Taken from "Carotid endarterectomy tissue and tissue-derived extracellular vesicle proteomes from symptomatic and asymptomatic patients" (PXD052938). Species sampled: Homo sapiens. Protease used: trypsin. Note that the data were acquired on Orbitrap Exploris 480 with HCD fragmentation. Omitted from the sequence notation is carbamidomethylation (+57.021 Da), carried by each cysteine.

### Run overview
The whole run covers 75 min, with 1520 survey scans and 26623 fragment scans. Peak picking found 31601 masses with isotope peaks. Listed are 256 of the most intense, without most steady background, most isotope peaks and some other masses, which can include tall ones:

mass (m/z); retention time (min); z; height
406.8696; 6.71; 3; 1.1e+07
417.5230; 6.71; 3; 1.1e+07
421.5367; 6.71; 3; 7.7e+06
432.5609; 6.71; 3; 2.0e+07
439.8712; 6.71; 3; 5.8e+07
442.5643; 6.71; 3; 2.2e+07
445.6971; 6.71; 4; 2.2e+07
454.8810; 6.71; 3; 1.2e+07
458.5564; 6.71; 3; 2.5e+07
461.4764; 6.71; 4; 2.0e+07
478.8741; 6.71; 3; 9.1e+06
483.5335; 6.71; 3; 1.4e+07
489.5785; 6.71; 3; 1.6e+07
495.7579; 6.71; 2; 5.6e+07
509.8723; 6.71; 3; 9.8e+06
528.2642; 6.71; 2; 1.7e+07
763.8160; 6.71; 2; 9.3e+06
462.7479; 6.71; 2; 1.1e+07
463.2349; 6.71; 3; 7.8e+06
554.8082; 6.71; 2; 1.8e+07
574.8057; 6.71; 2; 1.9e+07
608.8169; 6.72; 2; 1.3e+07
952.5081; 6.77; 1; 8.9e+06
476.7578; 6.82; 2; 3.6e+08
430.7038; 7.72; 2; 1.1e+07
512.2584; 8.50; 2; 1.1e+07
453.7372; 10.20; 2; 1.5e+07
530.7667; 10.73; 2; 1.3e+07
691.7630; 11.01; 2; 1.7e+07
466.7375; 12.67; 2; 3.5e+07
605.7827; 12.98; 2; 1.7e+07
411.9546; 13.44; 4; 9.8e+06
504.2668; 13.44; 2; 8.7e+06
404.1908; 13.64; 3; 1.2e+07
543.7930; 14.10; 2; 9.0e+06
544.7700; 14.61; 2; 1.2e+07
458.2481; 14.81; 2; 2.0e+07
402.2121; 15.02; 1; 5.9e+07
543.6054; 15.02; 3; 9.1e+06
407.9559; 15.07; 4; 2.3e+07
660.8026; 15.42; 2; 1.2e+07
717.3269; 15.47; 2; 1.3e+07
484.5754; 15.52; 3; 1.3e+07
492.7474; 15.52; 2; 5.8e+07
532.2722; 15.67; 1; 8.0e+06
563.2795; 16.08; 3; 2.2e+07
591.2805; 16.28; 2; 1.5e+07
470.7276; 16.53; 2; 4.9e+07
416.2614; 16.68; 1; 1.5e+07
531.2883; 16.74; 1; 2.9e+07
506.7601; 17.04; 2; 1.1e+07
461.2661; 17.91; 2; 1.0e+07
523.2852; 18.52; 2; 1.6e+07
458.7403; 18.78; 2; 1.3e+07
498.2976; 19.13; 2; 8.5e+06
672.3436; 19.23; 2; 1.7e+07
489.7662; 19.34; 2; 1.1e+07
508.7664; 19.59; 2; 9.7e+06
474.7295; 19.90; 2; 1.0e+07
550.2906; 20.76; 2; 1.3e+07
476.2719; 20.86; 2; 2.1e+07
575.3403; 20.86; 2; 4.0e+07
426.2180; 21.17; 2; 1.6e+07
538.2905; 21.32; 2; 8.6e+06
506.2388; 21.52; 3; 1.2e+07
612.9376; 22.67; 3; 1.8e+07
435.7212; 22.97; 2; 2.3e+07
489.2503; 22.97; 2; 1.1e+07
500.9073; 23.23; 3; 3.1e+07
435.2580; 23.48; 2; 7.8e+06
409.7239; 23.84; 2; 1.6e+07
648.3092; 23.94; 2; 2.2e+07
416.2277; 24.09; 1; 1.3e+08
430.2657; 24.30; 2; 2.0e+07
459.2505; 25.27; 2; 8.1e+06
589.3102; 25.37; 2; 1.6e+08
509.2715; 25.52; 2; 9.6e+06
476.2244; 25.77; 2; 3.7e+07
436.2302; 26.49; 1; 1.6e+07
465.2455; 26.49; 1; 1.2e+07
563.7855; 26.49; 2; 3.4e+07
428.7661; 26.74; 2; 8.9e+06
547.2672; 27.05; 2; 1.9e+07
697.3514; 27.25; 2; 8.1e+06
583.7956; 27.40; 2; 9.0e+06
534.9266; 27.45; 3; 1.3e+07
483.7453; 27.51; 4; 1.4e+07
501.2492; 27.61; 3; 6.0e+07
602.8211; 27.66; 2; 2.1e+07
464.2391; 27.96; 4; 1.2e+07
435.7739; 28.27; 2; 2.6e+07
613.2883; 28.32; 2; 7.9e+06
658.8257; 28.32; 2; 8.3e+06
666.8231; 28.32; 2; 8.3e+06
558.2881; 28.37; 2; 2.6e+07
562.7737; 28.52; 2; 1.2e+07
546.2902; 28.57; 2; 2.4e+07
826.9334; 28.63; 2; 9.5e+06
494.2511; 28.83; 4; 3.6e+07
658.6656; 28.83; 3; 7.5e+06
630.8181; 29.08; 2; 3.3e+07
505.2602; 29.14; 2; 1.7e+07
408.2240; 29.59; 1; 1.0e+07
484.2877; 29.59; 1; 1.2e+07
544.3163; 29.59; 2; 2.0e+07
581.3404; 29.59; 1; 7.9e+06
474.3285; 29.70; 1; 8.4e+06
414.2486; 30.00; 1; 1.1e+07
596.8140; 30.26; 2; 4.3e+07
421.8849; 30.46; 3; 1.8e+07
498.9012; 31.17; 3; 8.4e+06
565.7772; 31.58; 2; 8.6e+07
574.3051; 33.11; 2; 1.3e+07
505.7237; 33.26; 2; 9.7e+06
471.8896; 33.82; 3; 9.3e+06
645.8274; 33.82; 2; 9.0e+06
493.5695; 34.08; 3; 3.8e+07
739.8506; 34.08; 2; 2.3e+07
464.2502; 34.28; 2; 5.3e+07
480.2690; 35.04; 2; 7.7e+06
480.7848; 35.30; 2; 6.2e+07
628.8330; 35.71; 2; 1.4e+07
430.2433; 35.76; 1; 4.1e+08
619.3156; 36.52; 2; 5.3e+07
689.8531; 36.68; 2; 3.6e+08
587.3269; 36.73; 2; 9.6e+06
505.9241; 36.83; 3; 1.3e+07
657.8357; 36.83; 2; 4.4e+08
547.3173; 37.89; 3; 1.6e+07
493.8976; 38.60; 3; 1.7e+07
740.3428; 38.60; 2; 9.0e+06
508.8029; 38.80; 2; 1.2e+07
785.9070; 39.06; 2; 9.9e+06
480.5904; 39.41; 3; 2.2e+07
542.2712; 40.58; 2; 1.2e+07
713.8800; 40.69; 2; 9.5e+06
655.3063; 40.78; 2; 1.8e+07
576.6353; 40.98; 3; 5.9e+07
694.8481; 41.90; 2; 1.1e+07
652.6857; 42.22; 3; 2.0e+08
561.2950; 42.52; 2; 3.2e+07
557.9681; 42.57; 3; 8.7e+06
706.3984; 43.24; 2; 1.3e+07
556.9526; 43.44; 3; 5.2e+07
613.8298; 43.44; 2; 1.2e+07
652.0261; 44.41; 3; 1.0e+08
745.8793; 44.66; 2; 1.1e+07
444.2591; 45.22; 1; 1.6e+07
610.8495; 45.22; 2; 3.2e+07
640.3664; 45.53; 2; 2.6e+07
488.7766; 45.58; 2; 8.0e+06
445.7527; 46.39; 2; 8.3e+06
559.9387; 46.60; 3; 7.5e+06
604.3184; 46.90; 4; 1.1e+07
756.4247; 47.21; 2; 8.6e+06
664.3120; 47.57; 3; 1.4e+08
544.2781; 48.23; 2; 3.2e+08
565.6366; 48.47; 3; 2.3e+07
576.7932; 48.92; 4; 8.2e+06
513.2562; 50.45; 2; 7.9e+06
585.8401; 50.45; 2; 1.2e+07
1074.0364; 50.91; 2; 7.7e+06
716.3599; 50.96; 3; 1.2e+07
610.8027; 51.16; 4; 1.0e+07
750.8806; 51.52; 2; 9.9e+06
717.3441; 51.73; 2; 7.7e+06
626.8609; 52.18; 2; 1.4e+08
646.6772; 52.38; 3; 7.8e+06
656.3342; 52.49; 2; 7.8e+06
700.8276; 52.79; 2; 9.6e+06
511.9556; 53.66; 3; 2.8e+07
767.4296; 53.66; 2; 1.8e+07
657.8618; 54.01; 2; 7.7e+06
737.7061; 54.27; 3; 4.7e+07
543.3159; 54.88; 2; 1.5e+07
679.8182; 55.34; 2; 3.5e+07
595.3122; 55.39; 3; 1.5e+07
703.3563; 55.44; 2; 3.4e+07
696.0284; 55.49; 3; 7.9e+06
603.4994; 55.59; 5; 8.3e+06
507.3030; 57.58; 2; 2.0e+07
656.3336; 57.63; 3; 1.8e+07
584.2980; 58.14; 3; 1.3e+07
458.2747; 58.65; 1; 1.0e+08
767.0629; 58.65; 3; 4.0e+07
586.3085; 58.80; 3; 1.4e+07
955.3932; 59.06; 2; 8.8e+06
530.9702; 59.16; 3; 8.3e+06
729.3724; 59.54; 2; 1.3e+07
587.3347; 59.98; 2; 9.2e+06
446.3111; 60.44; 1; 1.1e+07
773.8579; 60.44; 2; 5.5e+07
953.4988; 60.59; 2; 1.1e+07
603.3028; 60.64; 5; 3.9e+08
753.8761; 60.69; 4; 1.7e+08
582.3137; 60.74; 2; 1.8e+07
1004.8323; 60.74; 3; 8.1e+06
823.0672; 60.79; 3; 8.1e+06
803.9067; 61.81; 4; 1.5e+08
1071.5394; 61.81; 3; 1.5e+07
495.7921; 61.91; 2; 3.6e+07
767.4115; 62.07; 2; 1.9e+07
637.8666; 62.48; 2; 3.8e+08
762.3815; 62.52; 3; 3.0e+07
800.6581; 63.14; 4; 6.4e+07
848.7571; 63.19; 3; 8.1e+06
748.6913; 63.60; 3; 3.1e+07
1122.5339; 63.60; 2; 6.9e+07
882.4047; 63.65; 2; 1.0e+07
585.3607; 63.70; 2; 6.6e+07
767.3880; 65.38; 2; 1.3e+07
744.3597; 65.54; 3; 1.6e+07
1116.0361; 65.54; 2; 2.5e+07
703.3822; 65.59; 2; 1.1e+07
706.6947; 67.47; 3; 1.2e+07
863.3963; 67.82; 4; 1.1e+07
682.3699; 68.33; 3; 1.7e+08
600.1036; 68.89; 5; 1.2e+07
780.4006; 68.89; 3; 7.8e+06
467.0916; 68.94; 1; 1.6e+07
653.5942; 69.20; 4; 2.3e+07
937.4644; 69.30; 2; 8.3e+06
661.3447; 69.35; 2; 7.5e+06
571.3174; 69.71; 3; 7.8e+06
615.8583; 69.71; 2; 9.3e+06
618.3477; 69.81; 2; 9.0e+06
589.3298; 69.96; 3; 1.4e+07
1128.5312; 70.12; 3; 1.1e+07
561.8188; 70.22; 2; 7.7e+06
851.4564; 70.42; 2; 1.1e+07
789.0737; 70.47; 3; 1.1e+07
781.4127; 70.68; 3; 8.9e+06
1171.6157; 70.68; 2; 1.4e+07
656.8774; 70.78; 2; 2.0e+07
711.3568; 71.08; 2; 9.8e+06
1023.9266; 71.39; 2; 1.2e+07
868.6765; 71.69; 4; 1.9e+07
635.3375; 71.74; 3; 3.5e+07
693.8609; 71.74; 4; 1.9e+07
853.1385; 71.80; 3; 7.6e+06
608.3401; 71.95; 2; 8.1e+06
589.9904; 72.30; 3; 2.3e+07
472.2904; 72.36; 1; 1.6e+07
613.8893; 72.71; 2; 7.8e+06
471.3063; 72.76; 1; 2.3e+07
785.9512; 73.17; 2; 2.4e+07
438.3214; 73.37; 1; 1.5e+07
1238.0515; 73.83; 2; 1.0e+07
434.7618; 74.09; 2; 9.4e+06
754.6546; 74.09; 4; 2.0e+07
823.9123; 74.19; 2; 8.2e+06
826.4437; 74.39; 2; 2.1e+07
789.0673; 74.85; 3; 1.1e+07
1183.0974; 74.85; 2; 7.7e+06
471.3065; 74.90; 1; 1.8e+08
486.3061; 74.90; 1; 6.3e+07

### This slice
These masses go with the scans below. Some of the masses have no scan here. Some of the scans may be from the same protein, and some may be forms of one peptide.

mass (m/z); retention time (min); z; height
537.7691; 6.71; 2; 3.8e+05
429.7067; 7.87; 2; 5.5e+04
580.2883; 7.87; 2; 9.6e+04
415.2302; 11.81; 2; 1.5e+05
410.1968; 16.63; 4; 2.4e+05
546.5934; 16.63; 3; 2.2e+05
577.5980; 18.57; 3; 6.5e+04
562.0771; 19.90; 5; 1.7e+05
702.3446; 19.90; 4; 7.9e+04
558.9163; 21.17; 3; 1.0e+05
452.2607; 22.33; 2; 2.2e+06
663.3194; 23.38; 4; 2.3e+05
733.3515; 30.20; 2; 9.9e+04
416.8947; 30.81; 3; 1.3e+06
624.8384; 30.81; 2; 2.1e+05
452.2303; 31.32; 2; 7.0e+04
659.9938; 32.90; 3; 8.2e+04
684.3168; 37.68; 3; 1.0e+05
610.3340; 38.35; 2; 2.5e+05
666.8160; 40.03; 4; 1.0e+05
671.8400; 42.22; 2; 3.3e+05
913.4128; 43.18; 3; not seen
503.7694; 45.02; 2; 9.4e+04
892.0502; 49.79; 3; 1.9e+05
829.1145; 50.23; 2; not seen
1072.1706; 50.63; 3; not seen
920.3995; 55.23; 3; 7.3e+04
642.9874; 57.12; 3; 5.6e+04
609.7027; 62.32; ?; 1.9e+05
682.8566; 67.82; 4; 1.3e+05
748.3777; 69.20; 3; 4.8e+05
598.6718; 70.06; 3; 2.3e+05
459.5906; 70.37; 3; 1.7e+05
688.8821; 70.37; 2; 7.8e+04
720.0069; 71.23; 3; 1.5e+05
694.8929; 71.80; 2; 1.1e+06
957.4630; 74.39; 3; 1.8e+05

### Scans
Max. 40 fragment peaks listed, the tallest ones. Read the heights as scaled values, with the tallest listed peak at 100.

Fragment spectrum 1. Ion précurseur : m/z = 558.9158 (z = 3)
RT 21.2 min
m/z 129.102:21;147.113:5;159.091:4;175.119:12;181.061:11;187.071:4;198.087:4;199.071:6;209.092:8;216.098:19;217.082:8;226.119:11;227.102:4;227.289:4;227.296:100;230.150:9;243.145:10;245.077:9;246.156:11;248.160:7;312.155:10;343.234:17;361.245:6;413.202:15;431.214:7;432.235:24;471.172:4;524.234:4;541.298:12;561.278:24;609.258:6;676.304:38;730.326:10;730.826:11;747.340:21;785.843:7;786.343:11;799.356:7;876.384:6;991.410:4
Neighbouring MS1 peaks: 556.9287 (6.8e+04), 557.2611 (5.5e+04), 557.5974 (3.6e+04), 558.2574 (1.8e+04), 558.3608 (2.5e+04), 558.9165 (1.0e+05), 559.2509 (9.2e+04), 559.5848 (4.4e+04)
Potential peptides:
  SQNKPEDEADEWAR	confident
Protein: LIM domain-binding protein 3 (LDB3, O75112)
Assignments:
ion	m/z
y5	676.304
y3	432.235
y4	561.278
y6	747.340
b2	216.098
y1	175.119
y12++ isotope	730.826
y2	246.156
y13-NH3++ isotope	786.343
y12++	730.326
int. NK	243.145
int. ED	245.077
int. PE-H2O	209.092
int. ED-CO	217.082
b7	799.356
y13-NH3++	785.843
y10++	609.258
b2-NH3	199.071
y7	876.384
immonium W	159.091
int. PEDE	471.172
int. AD	187.071
int. PE	227.102
b2-H2O	198.087
y8	991.410

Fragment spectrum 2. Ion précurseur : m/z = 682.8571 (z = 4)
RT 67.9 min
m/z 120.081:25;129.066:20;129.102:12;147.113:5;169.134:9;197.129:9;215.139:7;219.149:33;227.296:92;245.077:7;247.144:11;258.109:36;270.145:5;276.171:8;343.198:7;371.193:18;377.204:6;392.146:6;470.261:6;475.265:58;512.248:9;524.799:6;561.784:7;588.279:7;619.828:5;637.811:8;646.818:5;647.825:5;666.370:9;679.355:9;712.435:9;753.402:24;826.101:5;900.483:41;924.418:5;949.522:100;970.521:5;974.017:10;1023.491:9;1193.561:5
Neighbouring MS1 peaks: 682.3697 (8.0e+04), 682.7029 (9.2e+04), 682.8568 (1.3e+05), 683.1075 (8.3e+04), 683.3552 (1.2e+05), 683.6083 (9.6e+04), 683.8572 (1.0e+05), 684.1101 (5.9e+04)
Potential peptides:
  GAEIVADTFRDFAVSTVPVSGPSHLR	probable
Protein: Putative hydrolase DDAH2 (DDAH2, O95865)
Assignments:
ion	m/z
y9	949.522
y9++	475.265
b3	258.109
immonium F	120.081
y7	753.402
b2	129.066
b4	371.193
int. VP	197.129
int. VP-CO	169.134
y6	666.370
a4	343.198
y7++	377.204
b5	470.261
y10++	524.799

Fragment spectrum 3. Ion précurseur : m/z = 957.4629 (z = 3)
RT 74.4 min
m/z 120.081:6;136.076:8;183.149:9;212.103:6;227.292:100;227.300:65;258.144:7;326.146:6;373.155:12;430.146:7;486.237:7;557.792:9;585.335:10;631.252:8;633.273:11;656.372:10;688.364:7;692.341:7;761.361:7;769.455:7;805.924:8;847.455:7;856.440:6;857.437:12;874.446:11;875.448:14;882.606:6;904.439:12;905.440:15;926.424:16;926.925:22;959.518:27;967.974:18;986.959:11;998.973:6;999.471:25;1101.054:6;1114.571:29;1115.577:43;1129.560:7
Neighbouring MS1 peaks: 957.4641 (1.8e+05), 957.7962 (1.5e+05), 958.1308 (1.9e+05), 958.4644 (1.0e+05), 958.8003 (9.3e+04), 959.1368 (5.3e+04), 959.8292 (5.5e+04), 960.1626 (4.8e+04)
Potential peptides:
  QEFGWLIPM[Oxidation]QLM[Oxidation]SYPLSEGQLDQK	possible
Protein: Liver carboxylesterase 1 (CES1, P23141), if the peptide is right
Assignments:
ion	m/z
y10	1114.571
y8	904.439
b7	874.446
y10++	557.792
b5-NH3	631.252
immonium Y	136.076
y6	688.364
b6	761.361
y2-NH3	258.144
y17++	998.973
b7-H2O	856.440
immonium F	120.081

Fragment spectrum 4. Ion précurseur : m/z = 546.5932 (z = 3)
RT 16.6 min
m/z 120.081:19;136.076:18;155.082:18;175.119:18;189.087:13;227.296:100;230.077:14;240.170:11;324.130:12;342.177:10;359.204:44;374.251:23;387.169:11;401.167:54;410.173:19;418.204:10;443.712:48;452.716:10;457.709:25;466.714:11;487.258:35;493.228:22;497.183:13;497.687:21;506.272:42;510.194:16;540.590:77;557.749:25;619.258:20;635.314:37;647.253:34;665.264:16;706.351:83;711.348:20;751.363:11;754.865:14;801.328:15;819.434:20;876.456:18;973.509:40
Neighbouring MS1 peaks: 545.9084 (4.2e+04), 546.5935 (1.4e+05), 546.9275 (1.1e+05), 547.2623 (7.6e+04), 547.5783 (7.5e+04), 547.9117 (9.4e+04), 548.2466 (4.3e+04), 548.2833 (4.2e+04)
Potential peptides:
  ESSSHHPGIAEFPSR	confident
Protein: Fibrinogen alpha chain (FGA, P02671)
Assignments:
ion	m/z
y6	706.351
precursor-H2O+++	540.590
b8-H2O++	401.167
y3	359.204
y4	506.272
y9	973.509
y5	635.314
y9++	487.258
b6-H2O	647.253
b9-H2O++	457.709
b11-H2O++	557.749
b10-H2O++	493.228
y7	819.434
y13++	711.348
b8++	410.173
immonium F	120.081
int. PG	155.082
y1	175.119
y8	876.456
b6	665.264
b5-H2O	510.194
b8-H2O	801.328
y14++	754.865
a2	189.087
b6-H2O++	324.130
b9++	466.714
y3-NH3	342.177

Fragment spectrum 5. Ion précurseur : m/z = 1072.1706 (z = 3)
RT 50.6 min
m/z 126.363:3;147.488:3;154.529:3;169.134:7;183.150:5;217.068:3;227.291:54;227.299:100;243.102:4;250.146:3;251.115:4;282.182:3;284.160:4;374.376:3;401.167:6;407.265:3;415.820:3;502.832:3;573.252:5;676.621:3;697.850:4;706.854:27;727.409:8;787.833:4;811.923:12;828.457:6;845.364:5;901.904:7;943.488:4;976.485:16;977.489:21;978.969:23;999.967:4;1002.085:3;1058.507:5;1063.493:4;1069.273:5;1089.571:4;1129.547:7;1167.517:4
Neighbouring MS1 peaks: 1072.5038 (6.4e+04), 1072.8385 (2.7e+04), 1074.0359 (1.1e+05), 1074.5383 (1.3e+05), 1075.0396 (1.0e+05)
Potential peptides:
  VDGETASDSESRAESAPLPVSADDTPEVLNR	probable
Protein: Phosphatidate cytidylyltransferase 2 (CDS2, O95674)
Assignments:
ion	m/z
y13++	706.854
y15++	811.923
y6	727.409
y10	1129.547
b18++	901.904
y7	828.457
b4	401.167
b6	573.252
y9	1058.507
b17++	845.364
b16-H2O++	787.833
y13-H2O++	697.850
y8	943.488
b20++	999.967
int. PVS	284.160
int. PLPV	407.265
int. APL	282.182

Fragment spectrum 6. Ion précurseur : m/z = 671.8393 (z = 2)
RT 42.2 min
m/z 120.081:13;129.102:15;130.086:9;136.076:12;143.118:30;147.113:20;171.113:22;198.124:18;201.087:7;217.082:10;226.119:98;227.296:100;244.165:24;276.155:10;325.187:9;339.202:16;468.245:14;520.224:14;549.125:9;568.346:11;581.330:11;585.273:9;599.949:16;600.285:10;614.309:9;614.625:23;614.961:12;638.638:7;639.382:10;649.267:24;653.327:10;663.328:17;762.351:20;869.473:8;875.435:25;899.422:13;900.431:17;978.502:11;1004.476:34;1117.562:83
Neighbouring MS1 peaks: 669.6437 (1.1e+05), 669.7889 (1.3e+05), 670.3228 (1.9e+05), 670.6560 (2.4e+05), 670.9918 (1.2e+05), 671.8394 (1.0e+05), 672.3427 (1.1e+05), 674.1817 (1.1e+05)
Potential peptides:
  PQLELIEDEEK	confident
Protein: Microtubule-associated protein 1B (MAP1B, P46821)
Assignments:
ion	m/z
b2	226.119
y9	1117.562
y8	1004.476
y7	875.435
y5	649.267
y1	147.113
y6	762.351
a2	198.124
precursor-NH3++	663.328
b3	339.202
y1-H2O	129.102
b4	468.245
y4	520.224
b5	581.330
y2	276.155
y1-NH3	130.086
y10-H2O++	614.309

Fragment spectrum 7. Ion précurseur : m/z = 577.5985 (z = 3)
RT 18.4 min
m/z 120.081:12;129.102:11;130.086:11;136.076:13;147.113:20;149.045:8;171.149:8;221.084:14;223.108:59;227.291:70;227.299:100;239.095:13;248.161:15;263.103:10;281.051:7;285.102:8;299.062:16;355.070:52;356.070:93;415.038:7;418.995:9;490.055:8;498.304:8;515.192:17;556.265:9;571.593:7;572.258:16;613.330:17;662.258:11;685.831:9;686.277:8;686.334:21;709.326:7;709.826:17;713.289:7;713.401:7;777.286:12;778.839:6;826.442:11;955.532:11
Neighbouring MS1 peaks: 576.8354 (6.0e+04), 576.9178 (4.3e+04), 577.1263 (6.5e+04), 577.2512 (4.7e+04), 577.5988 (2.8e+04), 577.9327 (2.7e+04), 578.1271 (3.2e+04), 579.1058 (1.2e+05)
Potential peptides:
  HM[Oxidation]ETFDQNVDHITK	confident
Protein: Dystrophin (DMD, P11532)
Assignments:
ion	m/z
y1	147.113
y5	613.330
b4	515.192
y2	248.161
b6	777.286
immonium F	120.081
y7	826.442
y1-NH3	130.086
y1-H2O	129.102
b5	662.258
precursor-CH4SO+++	556.265
b2	285.102
y4	498.304
b6-CH4SO	713.289
precursor-H2O+++	571.593

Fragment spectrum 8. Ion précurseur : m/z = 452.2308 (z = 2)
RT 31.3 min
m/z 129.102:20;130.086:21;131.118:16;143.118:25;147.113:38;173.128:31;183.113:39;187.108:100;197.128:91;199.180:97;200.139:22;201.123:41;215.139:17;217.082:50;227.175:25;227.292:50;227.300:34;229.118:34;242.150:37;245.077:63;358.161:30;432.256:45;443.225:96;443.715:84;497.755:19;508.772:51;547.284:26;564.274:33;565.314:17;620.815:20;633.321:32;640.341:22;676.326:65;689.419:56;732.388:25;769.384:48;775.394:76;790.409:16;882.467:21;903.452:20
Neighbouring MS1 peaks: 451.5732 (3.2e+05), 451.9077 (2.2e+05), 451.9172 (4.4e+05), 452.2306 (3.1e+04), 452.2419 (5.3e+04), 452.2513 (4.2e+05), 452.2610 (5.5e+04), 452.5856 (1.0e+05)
Potential peptides:
  QVEDERK	confident
Protein: Myosin-11 (MYH11, P35749)
Assignments:
ion	m/z
precursor-H2O++	443.225
precursor-NH3++	443.715
y6	775.394
y5	676.326
y3	432.256
y1	147.113
y4	547.284
a2	200.139
y1-NH3	130.086
precursor	903.452
y1-H2O	129.102

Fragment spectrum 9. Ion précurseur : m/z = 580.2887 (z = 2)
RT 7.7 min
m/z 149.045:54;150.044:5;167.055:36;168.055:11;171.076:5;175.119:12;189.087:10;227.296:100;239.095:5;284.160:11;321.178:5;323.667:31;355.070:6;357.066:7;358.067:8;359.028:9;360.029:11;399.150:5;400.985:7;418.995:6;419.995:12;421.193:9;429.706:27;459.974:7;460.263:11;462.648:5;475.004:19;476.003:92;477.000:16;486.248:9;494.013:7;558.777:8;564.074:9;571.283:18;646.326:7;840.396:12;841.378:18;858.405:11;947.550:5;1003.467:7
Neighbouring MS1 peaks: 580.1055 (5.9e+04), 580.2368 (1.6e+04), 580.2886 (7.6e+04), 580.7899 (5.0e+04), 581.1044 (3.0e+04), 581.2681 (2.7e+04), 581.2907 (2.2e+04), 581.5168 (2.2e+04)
Potential peptides:
  STLPDADRER	confident
Protein: Alpha-actinin-4 (ACTN4, O43707)
Assignments:
ion	m/z
y5++	323.667
y7++	429.706
precursor-H2O++	571.283
y7-NH3	841.378
y1	175.119
y7-H2O	840.396
y3	460.263
b3-H2O	284.160
y7	858.405
b2	189.087
y7-NH3++	421.193
y8++	486.248
y5	646.326
int. PDAD	399.150
b2-H2O	171.076

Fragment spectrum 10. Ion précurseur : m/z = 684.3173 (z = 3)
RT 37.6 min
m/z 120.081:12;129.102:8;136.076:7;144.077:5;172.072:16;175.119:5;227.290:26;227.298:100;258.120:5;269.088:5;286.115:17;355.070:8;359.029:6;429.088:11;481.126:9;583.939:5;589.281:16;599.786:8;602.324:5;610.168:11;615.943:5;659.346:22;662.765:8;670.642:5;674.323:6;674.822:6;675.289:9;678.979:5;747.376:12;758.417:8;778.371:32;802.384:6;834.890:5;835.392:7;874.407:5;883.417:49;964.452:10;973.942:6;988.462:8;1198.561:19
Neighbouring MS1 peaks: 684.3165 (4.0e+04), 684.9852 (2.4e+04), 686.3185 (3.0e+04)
Potential peptides:
  NGNPNGEGLPHWPEYNQK	probable
Protein: Liver carboxylesterase 1 (CES1, P23141)
Assignments:
ion	m/z
y15++	883.417
y6	778.371
y9	1198.561
b3	286.115
b2	172.072
y15+++	589.281
y7	964.452
y9++	599.786
y1-H2O	129.102
immonium Y	136.076
y14++ isotope	835.392
y14++	834.890
a2	144.077
b3-NH3	269.088
y15-H2O++	874.407
a3	258.120

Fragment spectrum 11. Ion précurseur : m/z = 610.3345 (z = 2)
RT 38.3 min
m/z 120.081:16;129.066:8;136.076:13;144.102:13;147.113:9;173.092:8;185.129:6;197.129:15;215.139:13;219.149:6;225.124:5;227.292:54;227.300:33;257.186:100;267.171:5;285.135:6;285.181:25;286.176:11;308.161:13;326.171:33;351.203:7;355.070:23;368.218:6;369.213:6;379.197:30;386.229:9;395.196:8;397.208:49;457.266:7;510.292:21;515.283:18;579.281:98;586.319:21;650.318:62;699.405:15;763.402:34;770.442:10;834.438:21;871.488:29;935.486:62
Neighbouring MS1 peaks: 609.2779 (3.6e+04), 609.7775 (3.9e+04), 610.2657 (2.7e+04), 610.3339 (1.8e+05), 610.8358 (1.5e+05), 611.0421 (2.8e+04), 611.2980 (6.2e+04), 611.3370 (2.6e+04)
Potential peptides:
  EIITLAPSTM[Oxidation]K	confident
Protein: Beta-actin-like protein 2 (ACTBL2, Q562R1)
Assignments:
ion	m/z
y5	579.281
y6	650.318
y7	763.402
y6-CH4SO	586.319
y5-CH4SO	515.283
y7-CH4SO	699.405
a2	215.139
int. TLA	286.176
y1	147.113
y3	395.196
b4	457.266
int. LAPS	369.213
b2-H2O	225.124

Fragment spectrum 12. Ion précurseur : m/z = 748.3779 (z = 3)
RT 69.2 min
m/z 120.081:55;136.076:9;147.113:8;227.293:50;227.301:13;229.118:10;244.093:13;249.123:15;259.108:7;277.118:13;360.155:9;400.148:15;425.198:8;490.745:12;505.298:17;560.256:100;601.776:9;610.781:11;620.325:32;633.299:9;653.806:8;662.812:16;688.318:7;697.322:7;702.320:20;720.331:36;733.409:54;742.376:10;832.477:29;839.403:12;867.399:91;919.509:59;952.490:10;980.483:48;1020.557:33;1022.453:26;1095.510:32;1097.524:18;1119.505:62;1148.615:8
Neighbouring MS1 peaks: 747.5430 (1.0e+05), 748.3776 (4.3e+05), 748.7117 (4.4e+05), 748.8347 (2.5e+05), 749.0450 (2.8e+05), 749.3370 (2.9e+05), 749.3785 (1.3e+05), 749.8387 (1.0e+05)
Potential peptides:
  RVDDFSFIDQTSVLDSSALK	confident
Protein: Uncharacterized protein KIAA1671 (KIAA1671, Q9BY89)
Assignments:
ion	m/z
b7	867.399
y9	919.509
b2-NH3++	120.081
y7	733.409
b8	980.483
b6	720.331
y10	1020.557
b9	1095.510
y6	620.325
y8	832.477
b6-H2O	702.320
y5	505.298
b11++	662.812
int. DQ	244.093
a7	839.403
b8++	490.745
a8	952.490
precursor-H2O+++	742.376
int. ID	229.118
b5	633.299
b7-H2O++	425.198
y1	147.113
y11	1148.615
b11-H2O++	653.806
b12-H2O++	697.322

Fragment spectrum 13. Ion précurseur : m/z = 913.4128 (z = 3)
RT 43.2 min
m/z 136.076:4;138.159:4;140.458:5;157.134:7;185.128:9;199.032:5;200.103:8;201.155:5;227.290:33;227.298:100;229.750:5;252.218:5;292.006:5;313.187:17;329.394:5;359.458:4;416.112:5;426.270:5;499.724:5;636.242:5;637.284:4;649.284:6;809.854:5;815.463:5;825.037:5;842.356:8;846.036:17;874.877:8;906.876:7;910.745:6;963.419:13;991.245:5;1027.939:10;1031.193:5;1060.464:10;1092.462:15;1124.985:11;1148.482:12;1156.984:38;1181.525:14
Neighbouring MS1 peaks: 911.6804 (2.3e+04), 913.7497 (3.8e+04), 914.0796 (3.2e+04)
Potential peptides:
  IAQLEEELEEEQGNM[Oxidation]EAM[Oxidation]SDRVR	probable
Protein: Myosin-11 (MYH11, P35749)
Assignments:
ion	m/z
y19++	1156.984
b3	313.187
y18++	1092.462
y16++	963.419
y19-CH4SO++	1124.985
y18-CH4SO++	1060.464
y17++	1027.939
b2	185.128
y14++	842.356
y15-CH4SO++	874.877
a2	157.134
y15++	906.876
y11++	649.284
b4	426.270

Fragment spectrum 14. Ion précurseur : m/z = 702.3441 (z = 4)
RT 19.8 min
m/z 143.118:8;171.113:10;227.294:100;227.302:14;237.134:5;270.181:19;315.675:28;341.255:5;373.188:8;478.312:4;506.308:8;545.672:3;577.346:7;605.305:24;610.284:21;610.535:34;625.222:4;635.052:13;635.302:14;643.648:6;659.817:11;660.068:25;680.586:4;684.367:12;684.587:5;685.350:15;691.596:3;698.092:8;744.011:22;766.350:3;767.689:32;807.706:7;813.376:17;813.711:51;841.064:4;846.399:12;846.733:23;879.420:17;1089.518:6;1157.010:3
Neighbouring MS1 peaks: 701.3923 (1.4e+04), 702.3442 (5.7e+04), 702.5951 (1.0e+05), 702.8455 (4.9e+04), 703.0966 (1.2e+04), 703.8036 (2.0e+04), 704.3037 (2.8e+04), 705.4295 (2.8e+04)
Potential peptides:
  AVVVHAGEDDLGRGGNQASVEN[Deamidated]GNAGRR	probable
Protein: Extracellular superoxide dismutase [Cu-Zn] (SOD3, P08294)
Assignments:
ion	m/z
y23+++	767.689
y6++	315.675
y26++++ isotope	660.068
y18+++	605.305
y25+++ isotope	846.733
y22+++	744.011
b3	270.181
y24+++	813.376
y26+++	879.420
y25++++ isotope	635.302
y25++++	635.052
y25+++	846.399
y26++++	659.817
b2	171.113
a2	143.118
b5	506.308
precursor-NH3++++	698.092
y7++	373.188
b6	577.346
y19+++	643.648
y27++++	684.587
a5	478.312

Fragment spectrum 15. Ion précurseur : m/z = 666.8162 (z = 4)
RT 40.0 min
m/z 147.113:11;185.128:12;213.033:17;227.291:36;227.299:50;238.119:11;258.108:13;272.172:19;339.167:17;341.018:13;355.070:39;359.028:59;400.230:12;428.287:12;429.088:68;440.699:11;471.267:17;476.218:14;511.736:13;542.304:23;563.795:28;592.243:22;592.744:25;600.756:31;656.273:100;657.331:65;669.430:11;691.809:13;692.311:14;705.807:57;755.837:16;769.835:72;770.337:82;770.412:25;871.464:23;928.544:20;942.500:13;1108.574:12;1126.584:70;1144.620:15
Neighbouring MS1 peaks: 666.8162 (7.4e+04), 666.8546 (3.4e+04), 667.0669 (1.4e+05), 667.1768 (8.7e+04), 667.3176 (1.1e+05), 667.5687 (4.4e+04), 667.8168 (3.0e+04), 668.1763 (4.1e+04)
Potential peptides:
  RDDDGALHAACQ[Deamidated]VQPSATLDAAQPR	probable
Protein: Extracellular superoxide dismutase [Cu-Zn] (SOD3, P08294)
Assignments:
ion	m/z
b12++	656.273
b14++ isotope	770.337
b14++	769.835
y11	1126.584
y6	657.331
b13++	705.807
y11++	563.795
y7	770.412
y5	542.304
y8	871.464
y2	272.172
y4	471.267
b9++	476.218
int. DAA	258.108
y9	942.500
b10++	511.736
int. AL	185.128
y11-H2O	1108.574
y3	400.230
b8++	440.699

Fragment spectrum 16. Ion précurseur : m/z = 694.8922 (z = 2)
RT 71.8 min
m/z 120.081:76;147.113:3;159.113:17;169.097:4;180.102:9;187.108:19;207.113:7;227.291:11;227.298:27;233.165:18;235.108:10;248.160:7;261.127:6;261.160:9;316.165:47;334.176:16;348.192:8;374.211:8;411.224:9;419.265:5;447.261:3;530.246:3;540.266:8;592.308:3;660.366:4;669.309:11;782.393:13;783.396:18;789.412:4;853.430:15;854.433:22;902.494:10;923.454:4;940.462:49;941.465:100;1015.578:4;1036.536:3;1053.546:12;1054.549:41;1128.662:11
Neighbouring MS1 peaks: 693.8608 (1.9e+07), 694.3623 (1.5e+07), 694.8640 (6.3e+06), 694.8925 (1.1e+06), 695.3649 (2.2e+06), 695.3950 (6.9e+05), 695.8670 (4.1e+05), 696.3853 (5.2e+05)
Potential peptides:
  LM[Oxidation]LLLEVISGER	probable
Protein: Alpha-actinin-4 (ACTN4, O43707) (or a close relative)
Assignments:
ion	m/z
y10	1128.662
y8	902.494
b3	374.211
b2	261.127
y9	1015.578
y7	789.412
y6	660.366

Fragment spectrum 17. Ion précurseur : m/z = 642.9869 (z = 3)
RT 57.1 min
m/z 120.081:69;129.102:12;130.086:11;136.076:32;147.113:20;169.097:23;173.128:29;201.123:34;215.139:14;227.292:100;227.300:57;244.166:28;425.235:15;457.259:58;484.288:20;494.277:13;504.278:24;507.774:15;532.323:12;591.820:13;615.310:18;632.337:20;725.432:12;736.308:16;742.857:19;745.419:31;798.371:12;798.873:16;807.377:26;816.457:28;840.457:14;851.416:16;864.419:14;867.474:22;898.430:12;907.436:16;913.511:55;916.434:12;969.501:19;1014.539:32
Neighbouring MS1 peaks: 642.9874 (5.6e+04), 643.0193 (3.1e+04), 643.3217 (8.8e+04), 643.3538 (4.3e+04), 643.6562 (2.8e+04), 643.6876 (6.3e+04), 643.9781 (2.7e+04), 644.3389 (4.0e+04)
Potential peptides:
  ISIEM[Oxidation]N[Ammonia-loss]GTLEDQLSHLK	likely
Protein: Alpha-actinin-4 (ACTN4, O43707), if the peptide is right
Assignments:
ion	m/z
b2	201.123
a2	173.128
y14++	807.377
y1	147.113
y4	484.288
y13++	742.857
y8	969.501
y14-H2O++ isotope	798.873
y16++	907.436
y7	840.457
y1-H2O	129.102
y6	725.432
y14-H2O++	798.371
y16-H2O++	898.430
y1-NH3	130.086

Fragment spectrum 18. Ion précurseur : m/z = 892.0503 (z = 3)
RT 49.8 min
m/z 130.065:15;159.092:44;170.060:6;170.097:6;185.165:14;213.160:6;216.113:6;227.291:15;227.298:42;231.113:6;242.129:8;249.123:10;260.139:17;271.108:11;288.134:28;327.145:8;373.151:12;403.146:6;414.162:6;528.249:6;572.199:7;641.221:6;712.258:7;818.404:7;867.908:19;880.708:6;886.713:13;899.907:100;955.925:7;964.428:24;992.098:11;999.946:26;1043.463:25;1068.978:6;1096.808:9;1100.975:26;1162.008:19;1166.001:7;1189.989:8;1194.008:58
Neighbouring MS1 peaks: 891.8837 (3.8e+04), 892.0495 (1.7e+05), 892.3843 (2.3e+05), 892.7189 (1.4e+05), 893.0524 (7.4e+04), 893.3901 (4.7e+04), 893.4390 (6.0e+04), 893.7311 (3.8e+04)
Potential peptides:
  WTGEDSAEPNSDSAEWIRDM[Oxidation]YAK	probable
Protein: Extracellular superoxide dismutase [Cu-Zn] (SOD3, P08294)
Assignments:
ion	m/z
y15++	899.907
y21++	1194.008
immonium W	159.092
b2	288.134
y19++	1100.975
y17++	999.946
y18++	1043.463
y16++	964.428
y15-CH4SO++	867.908
y21-CH4SO++	1162.008
a2	260.139
b3-H2O	327.145
int. TGED	403.146
y19-CH4SO++	1068.978
int. PNSD	414.162
y4	528.249

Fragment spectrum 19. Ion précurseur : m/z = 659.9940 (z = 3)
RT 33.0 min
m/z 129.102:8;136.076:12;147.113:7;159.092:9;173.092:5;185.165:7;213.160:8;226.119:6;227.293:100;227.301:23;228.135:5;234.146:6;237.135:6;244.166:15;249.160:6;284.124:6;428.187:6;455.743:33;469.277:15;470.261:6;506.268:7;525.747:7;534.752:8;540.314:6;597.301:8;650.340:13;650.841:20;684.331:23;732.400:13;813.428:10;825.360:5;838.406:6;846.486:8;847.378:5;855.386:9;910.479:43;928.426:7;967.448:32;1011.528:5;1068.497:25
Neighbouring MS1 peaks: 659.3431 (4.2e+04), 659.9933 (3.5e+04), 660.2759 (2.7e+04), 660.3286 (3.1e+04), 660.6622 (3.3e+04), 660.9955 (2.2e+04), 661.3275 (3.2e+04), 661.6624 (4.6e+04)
Potential peptides:
  RPEVDSPGETPSWAPQPK	confident
Protein: Uncharacterized protein KIAA1671 (KIAA1671, Q9BY89)
Assignments:
ion	m/z
y8	910.479
y8++	455.743
b9	967.448
b10	1068.497
b6	684.331
y4	469.277
y2	244.166
y7	813.428
immonium W	159.092
b10++	534.752
b5	597.301
y1-H2O	129.102
y1	147.113
b10-H2O++	525.747
y9++	506.268
int. PGE	284.124
b8	838.406
b2-NH3	237.135
y5	540.314
int. PQ	226.119
y9	1011.528

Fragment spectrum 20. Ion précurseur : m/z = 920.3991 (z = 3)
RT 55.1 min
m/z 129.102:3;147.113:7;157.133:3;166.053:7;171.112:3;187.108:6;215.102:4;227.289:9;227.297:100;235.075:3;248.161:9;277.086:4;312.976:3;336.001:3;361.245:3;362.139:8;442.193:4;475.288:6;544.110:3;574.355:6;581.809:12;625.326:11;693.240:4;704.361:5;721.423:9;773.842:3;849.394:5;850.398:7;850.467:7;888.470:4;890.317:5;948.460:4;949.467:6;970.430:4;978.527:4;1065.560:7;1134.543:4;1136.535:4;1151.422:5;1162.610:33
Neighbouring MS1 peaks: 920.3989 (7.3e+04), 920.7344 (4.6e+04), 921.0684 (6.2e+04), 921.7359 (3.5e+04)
Potential peptides:
  DVM[Oxidation]SDETNNEETESPSQEFVNITK	confident
Protein: Microtubule-associated protein 1B (MAP1B, P46821)
Assignments:
ion	m/z
y10	1162.610
y10++	581.809
y11++	625.326
y6	721.423
y2	248.161
b3	362.139
y1	147.113
y9	1065.560
y7	850.467
y4	475.288
y5	574.355
a2	187.108
b10	1151.422
b8-H2O	890.317
y8	978.527
int. PSQE	442.193
b2	215.102
b6	693.240
int. M[Oxidation]S	235.075
y3	361.245
y1-H2O	129.102

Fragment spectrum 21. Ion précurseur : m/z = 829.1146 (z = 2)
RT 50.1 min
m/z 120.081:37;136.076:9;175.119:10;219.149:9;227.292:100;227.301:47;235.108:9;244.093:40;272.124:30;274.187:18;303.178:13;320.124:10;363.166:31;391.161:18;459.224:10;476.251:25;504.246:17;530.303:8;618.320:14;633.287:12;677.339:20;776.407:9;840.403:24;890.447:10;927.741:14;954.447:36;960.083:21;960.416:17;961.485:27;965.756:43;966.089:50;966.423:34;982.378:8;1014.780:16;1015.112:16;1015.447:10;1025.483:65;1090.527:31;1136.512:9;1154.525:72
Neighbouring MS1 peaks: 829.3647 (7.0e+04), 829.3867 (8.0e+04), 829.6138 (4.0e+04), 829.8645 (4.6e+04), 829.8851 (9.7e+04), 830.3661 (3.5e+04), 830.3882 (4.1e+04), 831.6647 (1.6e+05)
Potential peptides: not identified
A peptide near this m/z would explain some peaks: AGDFLEANYM[Oxidation]NLQR/2 at m/z 829.38, with y1 175.119, b3 244.093, y2 303.178, b4 391.161, b5 504.246, y4 530.303, b6 633.287, y5 677.339, y6 840.403, y7 954.447, y8 1025.483, y9 1154.525

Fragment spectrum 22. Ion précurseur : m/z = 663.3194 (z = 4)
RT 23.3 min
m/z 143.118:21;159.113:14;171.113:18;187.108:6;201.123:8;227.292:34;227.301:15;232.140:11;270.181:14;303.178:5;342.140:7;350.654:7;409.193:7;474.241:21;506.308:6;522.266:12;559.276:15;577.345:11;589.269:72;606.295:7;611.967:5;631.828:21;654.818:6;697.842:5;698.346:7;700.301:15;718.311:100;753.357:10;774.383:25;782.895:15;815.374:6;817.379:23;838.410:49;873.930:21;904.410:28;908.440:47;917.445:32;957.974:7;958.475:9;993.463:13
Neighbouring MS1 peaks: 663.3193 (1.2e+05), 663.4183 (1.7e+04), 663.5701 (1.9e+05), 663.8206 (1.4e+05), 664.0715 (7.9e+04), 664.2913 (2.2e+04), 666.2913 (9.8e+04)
Relative to scan 14, the neutral mass is about 156.10 Da lighter. Recurring here: that scan's b2, b3, b5 and b6.
Potential peptides:
  AVVVHAGEDDLGRGGNQASVEN[Deamidated]GNAGR	confident
Protein: Extracellular superoxide dismutase [Cu-Zn] (SOD3, P08294)
Assignments:
ion	m/z
y7	718.311
y6	589.269
b17++	838.410
b19-H2O++	908.440
b19++	917.445
y9	904.410
b16++	774.383
y8	817.379
y5	474.241
a2	143.118
b18++	873.930
b2	171.113
b17+++	559.276
y7-H2O	700.301
b3	270.181
int. SV-CO	159.113
b10	993.463
b6	577.345
y2	232.140
b20-NH3++	958.475
y7-H2O++	350.654
b20-H2O++	957.974
y8++	409.193
int. SV	187.108
b5	506.308
b19+++	611.967
y3	303.178

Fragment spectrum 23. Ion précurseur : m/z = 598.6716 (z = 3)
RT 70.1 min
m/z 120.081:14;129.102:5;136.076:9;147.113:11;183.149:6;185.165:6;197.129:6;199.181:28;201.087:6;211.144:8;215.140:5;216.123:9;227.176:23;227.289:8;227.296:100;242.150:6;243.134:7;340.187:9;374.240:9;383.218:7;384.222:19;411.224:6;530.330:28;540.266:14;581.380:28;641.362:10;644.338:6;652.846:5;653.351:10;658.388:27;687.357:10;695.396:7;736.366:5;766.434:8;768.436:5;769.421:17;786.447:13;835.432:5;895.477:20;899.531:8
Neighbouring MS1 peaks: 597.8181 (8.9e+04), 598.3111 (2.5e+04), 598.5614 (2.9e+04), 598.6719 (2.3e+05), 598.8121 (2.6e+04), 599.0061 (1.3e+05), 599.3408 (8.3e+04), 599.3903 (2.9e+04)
Potential peptides:
  LLEPLEAEIQQGVNLK	confident
Protein: Dystrophin (DMD, P11532)
Assignments:
ion	m/z
y5	530.330
a2	199.181
y6	658.388
b2	227.176
b8	895.477
int. GVNL	384.222
y7-NH3	769.421
int. PLEAE	540.266
y7	786.447
y1	147.113
y6-NH3	641.362
int. PLEAEI	653.351
y3	374.240
int. LEP	340.187
y8	899.531
b7	766.434
b6	695.396
int. PLEA	411.224
y1-H2O	129.102

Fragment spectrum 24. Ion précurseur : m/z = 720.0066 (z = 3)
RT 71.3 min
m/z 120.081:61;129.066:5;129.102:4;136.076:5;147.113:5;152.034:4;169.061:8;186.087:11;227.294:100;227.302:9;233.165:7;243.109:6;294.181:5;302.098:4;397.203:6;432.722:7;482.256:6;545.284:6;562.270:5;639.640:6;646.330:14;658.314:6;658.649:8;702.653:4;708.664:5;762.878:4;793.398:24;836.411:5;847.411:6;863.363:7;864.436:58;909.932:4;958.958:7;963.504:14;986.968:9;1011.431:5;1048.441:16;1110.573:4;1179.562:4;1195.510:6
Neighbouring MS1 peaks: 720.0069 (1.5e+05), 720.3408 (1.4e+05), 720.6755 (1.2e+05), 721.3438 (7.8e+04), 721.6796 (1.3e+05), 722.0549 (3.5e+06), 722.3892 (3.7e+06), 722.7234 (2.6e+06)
Potential peptides:
  GQGPM[Oxidation]FLDADFVAFTNHFK	confident
Protein: Dystrophin (DMD, P11532)
Assignments:
ion	m/z
immonium F	120.081
y7	864.436
y6	793.398
b10	1048.441
y8	963.504
y5	646.330
b2	186.087
y17++	986.968
b2-NH3	169.061
y17+++ isotope	658.649
y7++	432.722
b3	243.109
y7-NH3	847.411
y8++	482.256
y6++	397.203
y4	545.284
y17+++	658.314
b11	1195.510
y14++	836.411
y2	294.181
y1	147.113
y9	1110.573
y13++	762.878
y1-H2O	129.102
int. DAD	302.098
y15++	909.932

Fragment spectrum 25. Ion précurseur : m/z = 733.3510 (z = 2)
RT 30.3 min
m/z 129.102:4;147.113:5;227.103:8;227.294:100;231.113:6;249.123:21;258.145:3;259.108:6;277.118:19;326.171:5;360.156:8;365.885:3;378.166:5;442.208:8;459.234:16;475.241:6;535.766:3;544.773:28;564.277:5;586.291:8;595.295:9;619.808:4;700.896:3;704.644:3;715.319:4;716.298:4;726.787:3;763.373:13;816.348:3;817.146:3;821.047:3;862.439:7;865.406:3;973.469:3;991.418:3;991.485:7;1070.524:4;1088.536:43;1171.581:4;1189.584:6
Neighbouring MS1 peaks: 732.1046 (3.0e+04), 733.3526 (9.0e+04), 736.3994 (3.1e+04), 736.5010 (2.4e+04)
Potential peptides:
  EFTPEVQAAW[Dioxidation]QK	probable
Protein: Hemoglobin subunit epsilon (HBE1, P02100) (or a close relative)
Assignments:
ion	m/z
y9	1088.536
y9++	544.773
a2	249.123
b2	277.118
y6	763.373
y10++	595.295
y10-H2O++	586.291
b3-H2O	360.156
int. PE	227.103
y7	862.439
y8	991.485
y10	1189.584
b2-H2O	259.108
b3	378.166
int. PEV	326.171
y1	147.113
y4	564.277
y9-H2O	1070.524
y1-H2O	129.102
y10-H2O	1171.581
b9	973.469
y9-H2O++	535.766
y2-NH3	258.145

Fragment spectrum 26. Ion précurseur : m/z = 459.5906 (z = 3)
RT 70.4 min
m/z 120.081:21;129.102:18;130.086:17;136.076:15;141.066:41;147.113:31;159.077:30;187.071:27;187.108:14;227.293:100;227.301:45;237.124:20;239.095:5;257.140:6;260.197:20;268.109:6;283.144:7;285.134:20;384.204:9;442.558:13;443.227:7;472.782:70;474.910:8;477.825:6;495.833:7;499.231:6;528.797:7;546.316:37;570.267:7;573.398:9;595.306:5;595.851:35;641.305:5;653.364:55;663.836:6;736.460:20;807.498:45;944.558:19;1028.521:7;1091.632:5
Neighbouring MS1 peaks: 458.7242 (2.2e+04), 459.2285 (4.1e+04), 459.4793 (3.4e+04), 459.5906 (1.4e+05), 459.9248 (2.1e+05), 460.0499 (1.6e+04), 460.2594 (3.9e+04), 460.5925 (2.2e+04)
Potential peptides:
  ADVFHAYLSLLK	confident
Protein: Cullin-associated NEDD8-dissociated protein 1 (CAND1, Q86VP6)
Assignments:
ion	m/z
y8++	472.782
y11++	653.364
y7	807.498
y9++	546.316
y10++	595.851
y1	147.113
a2	159.077
b2	187.071
immonium F	120.081
y2	260.197
int. FH	285.134
y6	736.460
y8	944.558
y1-H2O	129.102
y1-NH3	130.086
immonium Y	136.076
int. VFH	384.204
y5	573.398
b5	570.267
int. FH-CO	257.140
int. DVFH	499.231
y9	1091.632
b6	641.305

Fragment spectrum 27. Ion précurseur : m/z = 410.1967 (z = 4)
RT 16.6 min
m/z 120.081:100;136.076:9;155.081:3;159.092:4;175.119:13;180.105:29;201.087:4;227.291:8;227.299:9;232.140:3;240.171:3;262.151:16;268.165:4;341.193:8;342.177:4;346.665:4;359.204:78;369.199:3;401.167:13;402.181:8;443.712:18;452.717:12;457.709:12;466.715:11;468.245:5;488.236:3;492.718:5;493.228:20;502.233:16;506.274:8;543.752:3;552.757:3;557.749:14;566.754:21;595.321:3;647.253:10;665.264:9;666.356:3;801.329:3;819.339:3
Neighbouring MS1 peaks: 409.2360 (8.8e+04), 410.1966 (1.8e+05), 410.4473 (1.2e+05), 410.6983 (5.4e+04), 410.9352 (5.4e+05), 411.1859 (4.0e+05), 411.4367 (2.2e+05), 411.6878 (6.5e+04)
The same neutral mass as scan 4, in a different charge state and at about the same time. Shared peaks include scan 4's b6, b9++, y1, y3 and y4.
Potential peptides:
  ESSSHHPGIAEFPSR	confident
Protein: Fibrinogen alpha chain (FGA, P02671)
Assignments:
ion	m/z
immonium F	120.081
y3	359.204
y3++	180.105
b11++	566.754
b10-H2O++	493.228
b10++	502.233
y2	262.151
b11-H2O++	557.749
y1	175.119
b8-H2O++	401.167
b9-H2O++	457.709
b9++	466.715
b6-H2O	647.253
b6	665.264
y3-H2O	341.193
y4	506.274
int. PGIAE	468.245
int. AE	201.087
int. PGI	268.165
y3-NH3	342.177
int. PG	155.081
b8	819.339
b8-H2O	801.329

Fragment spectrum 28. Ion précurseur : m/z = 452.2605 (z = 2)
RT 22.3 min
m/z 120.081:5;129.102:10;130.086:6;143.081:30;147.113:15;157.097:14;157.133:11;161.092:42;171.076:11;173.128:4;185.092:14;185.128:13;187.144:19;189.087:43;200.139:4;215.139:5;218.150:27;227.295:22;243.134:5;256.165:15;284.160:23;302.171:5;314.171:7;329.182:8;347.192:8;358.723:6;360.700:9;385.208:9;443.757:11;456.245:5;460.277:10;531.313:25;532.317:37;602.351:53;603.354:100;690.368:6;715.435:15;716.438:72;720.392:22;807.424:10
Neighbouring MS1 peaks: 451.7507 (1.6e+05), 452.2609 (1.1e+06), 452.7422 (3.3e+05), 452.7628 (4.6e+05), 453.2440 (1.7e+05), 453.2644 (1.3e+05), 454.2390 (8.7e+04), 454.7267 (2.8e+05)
Potential peptides:
  STIAALEAK	confident
Protein: Myosin-11 (MYH11, P35749)
Assignments:
ion	m/z
y6	602.351
b2	189.087
a2	161.092
y2	218.150
y5	531.313
b3-H2O	284.160
y7	715.435
y1	147.113
int. IAA	256.165
b2-H2O	171.076
y1-H2O	129.102
y4	460.277
int. AALE	385.208
y3	347.192
y3-H2O	329.182
int. ALE	314.171
y1-NH3	130.086
b3	302.171
y2-H2O	200.139

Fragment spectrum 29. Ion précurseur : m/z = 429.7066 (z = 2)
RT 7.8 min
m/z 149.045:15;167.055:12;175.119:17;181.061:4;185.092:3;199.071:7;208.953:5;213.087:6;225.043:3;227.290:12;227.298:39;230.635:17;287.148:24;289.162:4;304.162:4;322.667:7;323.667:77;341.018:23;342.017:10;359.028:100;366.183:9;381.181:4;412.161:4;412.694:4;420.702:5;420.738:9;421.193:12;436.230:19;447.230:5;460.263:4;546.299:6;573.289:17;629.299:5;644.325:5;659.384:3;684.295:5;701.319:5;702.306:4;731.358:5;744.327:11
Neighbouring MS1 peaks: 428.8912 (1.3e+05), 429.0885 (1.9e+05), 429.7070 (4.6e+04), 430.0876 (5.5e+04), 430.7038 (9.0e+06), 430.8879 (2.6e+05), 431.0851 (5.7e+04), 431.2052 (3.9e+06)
Compared with scan 9, the neutral mass is about 301.16 Da lighter. The two peak together, so the shorter may have broken off the longer in the ion source. The peaks in common include scan 9's y1, y3 and y5++.
Potential peptides:
  PDADRER	confident
Protein: Alpha-actinin-4 (ACTN4, O43707)
Assignments:
ion	m/z
y5++	323.667
y1	175.119
precursor-NH3++	421.193
y6-NH3	744.327
b2	213.087
precursor-H2O++	420.702
y5-NH3	629.299
b6	684.295
y6++	381.181
y3	460.263
y2	304.162
a2	185.092

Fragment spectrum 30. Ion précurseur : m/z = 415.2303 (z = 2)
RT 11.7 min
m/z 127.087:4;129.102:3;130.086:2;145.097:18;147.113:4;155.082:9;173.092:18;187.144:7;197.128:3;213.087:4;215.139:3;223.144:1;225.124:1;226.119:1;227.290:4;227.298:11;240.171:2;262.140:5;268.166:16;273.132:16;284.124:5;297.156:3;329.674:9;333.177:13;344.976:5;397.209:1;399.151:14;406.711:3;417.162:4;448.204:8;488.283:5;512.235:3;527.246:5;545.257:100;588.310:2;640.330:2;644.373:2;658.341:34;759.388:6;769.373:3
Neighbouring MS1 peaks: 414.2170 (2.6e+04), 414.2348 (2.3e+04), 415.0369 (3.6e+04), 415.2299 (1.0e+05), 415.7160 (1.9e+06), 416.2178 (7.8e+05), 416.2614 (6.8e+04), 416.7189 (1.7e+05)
Potential peptides:
  ANGVLEAR	probable
Protein: Choline transporter-like protein 2 (SLC44A2, Q8IWA5)
Assignments:
ion	m/z
y4	488.283
precursor-NH3++	406.711
y6	644.373
Further peaks fit a co-eluting peptide: ATLPDADK/2 at m/z 415.72, with y1 147.113, b2 173.092, y2 262.140, y3 333.177, y4 448.204, y5 545.257, y6 658.341, y7 759.388

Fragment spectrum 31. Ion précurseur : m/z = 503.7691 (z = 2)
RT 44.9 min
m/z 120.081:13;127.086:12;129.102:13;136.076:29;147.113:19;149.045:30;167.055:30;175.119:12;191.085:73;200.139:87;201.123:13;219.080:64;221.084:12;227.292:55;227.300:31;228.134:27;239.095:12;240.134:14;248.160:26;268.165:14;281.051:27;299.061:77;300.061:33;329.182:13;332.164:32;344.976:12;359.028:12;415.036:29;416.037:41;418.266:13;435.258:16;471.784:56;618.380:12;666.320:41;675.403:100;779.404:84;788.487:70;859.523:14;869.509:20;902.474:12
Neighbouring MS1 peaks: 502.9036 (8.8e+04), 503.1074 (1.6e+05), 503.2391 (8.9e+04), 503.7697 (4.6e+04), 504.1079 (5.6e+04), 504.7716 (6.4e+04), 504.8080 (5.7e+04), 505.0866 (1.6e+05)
Potential peptides:
  NILSEFQR	probable
Protein: Dystrophin (DMD, P11532)
Assignments:
ion	m/z
a2	200.139
y6	779.404
y5	666.320
b2	228.134
immonium F	120.081
y1	175.119

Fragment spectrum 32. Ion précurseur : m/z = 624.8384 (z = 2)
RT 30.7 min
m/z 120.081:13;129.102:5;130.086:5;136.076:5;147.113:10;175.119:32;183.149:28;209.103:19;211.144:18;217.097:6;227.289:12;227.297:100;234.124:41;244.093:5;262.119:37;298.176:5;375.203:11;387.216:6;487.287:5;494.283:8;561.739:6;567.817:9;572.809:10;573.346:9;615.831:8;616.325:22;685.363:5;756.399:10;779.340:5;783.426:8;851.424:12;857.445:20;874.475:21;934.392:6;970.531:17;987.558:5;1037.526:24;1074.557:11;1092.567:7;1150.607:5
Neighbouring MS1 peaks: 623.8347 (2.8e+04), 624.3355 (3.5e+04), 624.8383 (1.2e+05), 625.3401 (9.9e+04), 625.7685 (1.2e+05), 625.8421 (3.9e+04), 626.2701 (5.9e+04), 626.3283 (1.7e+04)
Potential peptides:
  NFITAEELRR	confident
Protein: Alpha-actinin-4 (ACTN4, O43707)
Assignments:
ion	m/z
a2	234.124
b2	262.119
y1	175.119
precursor-NH3++	616.325
y7	874.475
y7-NH3	857.445
y8-NH3	970.531
immonium F	120.081
b3	375.203
b9	1074.557
y6-NH3	756.399
y9++	567.817
y4	573.346
precursor-H2O++	615.831
y8++	494.283
y6++	387.216
y8	987.558
y5-NH3	685.363

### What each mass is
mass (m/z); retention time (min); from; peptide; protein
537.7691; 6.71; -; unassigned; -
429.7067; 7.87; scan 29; PDADRER; ACTN4
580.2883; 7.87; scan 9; STLPDADRER; ACTN4
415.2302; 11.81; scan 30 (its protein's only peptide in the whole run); ANGVLEAR; SLC44A2 (rests on one peptide)
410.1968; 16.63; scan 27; ESSSHHPGIAEFPSR; FGA
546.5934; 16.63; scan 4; ESSSHHPGIAEFPSR; FGA
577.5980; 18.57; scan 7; HM[Oxidation]ETFDQNVDHITK; DMD
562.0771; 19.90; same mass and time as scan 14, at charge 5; AVVVHAGEDDLGRGGNQASVEN[Deamidated]GNAGRR; SOD3
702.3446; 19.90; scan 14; AVVVHAGEDDLGRGGNQASVEN[Deamidated]GNAGRR; SOD3
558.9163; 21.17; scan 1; SQNKPEDEADEWAR; LDB3
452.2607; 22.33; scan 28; STIAALEAK; MYH11
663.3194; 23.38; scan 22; AVVVHAGEDDLGRGGNQASVEN[Deamidated]GNAGR; SOD3
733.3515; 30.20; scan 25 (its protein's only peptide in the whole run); EFTPEVQAAW[Dioxidation]QK; HBE1 (or a close relative) (rests on one peptide)
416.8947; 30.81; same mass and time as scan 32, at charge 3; NFITAEELRR; ACTN4
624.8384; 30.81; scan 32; NFITAEELRR; ACTN4
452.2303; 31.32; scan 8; QVEDERK; MYH11
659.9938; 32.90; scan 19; RPEVDSPGETPSWAPQPK; KIAA1671
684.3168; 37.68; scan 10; NGNPNGEGLPHWPEYNQK; CES1
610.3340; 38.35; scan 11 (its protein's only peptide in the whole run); EIITLAPSTM[Oxidation]K; ACTBL2 (rests on one peptide)
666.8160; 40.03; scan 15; RDDDGALHAACQ[Deamidated]VQPSATLDAAQPR; SOD3
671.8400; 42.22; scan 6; PQLELIEDEEK; MAP1B
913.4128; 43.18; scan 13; IAQLEEELEEEQGNM[Oxidation]EAM[Oxidation]SDRVR; MYH11
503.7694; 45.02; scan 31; NILSEFQR; DMD
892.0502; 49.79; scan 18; WTGEDSAEPNSDSAEWIRDM[Oxidation]YAK; SOD3
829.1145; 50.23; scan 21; unassigned; -
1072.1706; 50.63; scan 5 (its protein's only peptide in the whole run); VDGETASDSESRAESAPLPVSADDTPEVLNR; CDS2 (rests on one peptide)
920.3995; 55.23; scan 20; DVM[Oxidation]SDETNNEETESPSQEFVNITK; MAP1B
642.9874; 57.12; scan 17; ISIEM[Oxidation]N[Ammonia-loss]GTLEDQLSHLK (uncertain); ACTN4, if the peptide is right
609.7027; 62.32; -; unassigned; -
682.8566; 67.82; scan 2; GAEIVADTFRDFAVSTVPVSGPSHLR; DDAH2
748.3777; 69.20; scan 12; RVDDFSFIDQTSVLDSSALK; KIAA1671
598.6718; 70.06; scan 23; LLEPLEAEIQQGVNLK; DMD
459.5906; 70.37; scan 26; ADVFHAYLSLLK; CAND1
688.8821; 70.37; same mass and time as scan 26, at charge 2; ADVFHAYLSLLK; CAND1
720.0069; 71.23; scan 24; GQGPM[Oxidation]FLDADFVAFTNHFK; DMD
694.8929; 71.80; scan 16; LM[Oxidation]LLLEVISGER; ACTN4 (or a close relative)
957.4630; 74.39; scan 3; QEFGWLIPM[Oxidation]QLM[Oxidation]SYPLSEGQLDQK (uncertain); CES1, if the peptide is right

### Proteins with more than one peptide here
- Scans 6 and 20: 2 peptides of Microtubule-associated protein 1B (MAP1B, P46821). These scans cover residues 856-866 and 1141-1164 of its 2468 residues.
- Scans 7, 23, 24 and 31: 4 peptides of Dystrophin (DMD, P11532). These scans cover residues 901-919, 1680-1693, 1793-1808 and 2211-2218 of its 3685 residues.
- Scans 8, 13 and 28: 3 peptides of Myosin-11 (MYH11, P35749). These scans cover residues 1738-1760, 1814-1822 and 1857-1863 of its 1972 residues.
- Scans 9, 16, 29 and 32: 4 peptides of Alpha-actinin-4 (ACTN4, O43707). These scans cover residues 84-95, 575-584 and 860-869 of its 911 residues. 1 of the peptides could also come from a close relative. Scan 17 may belong here too.
- Scans 12 and 19: 2 peptides of Uncharacterized protein KIAA1671 (KIAA1671, Q9BY89). These scans cover residues 1625-1644 and 1739-1756 of its 1806 residues.
- Scans 14, 15, 18 and 22: 4 peptides of Extracellular superoxide dismutase [Cu-Zn] (SOD3, P08294). These scans cover residues 19-41, 53-77 and 177-204 of its 240 residues.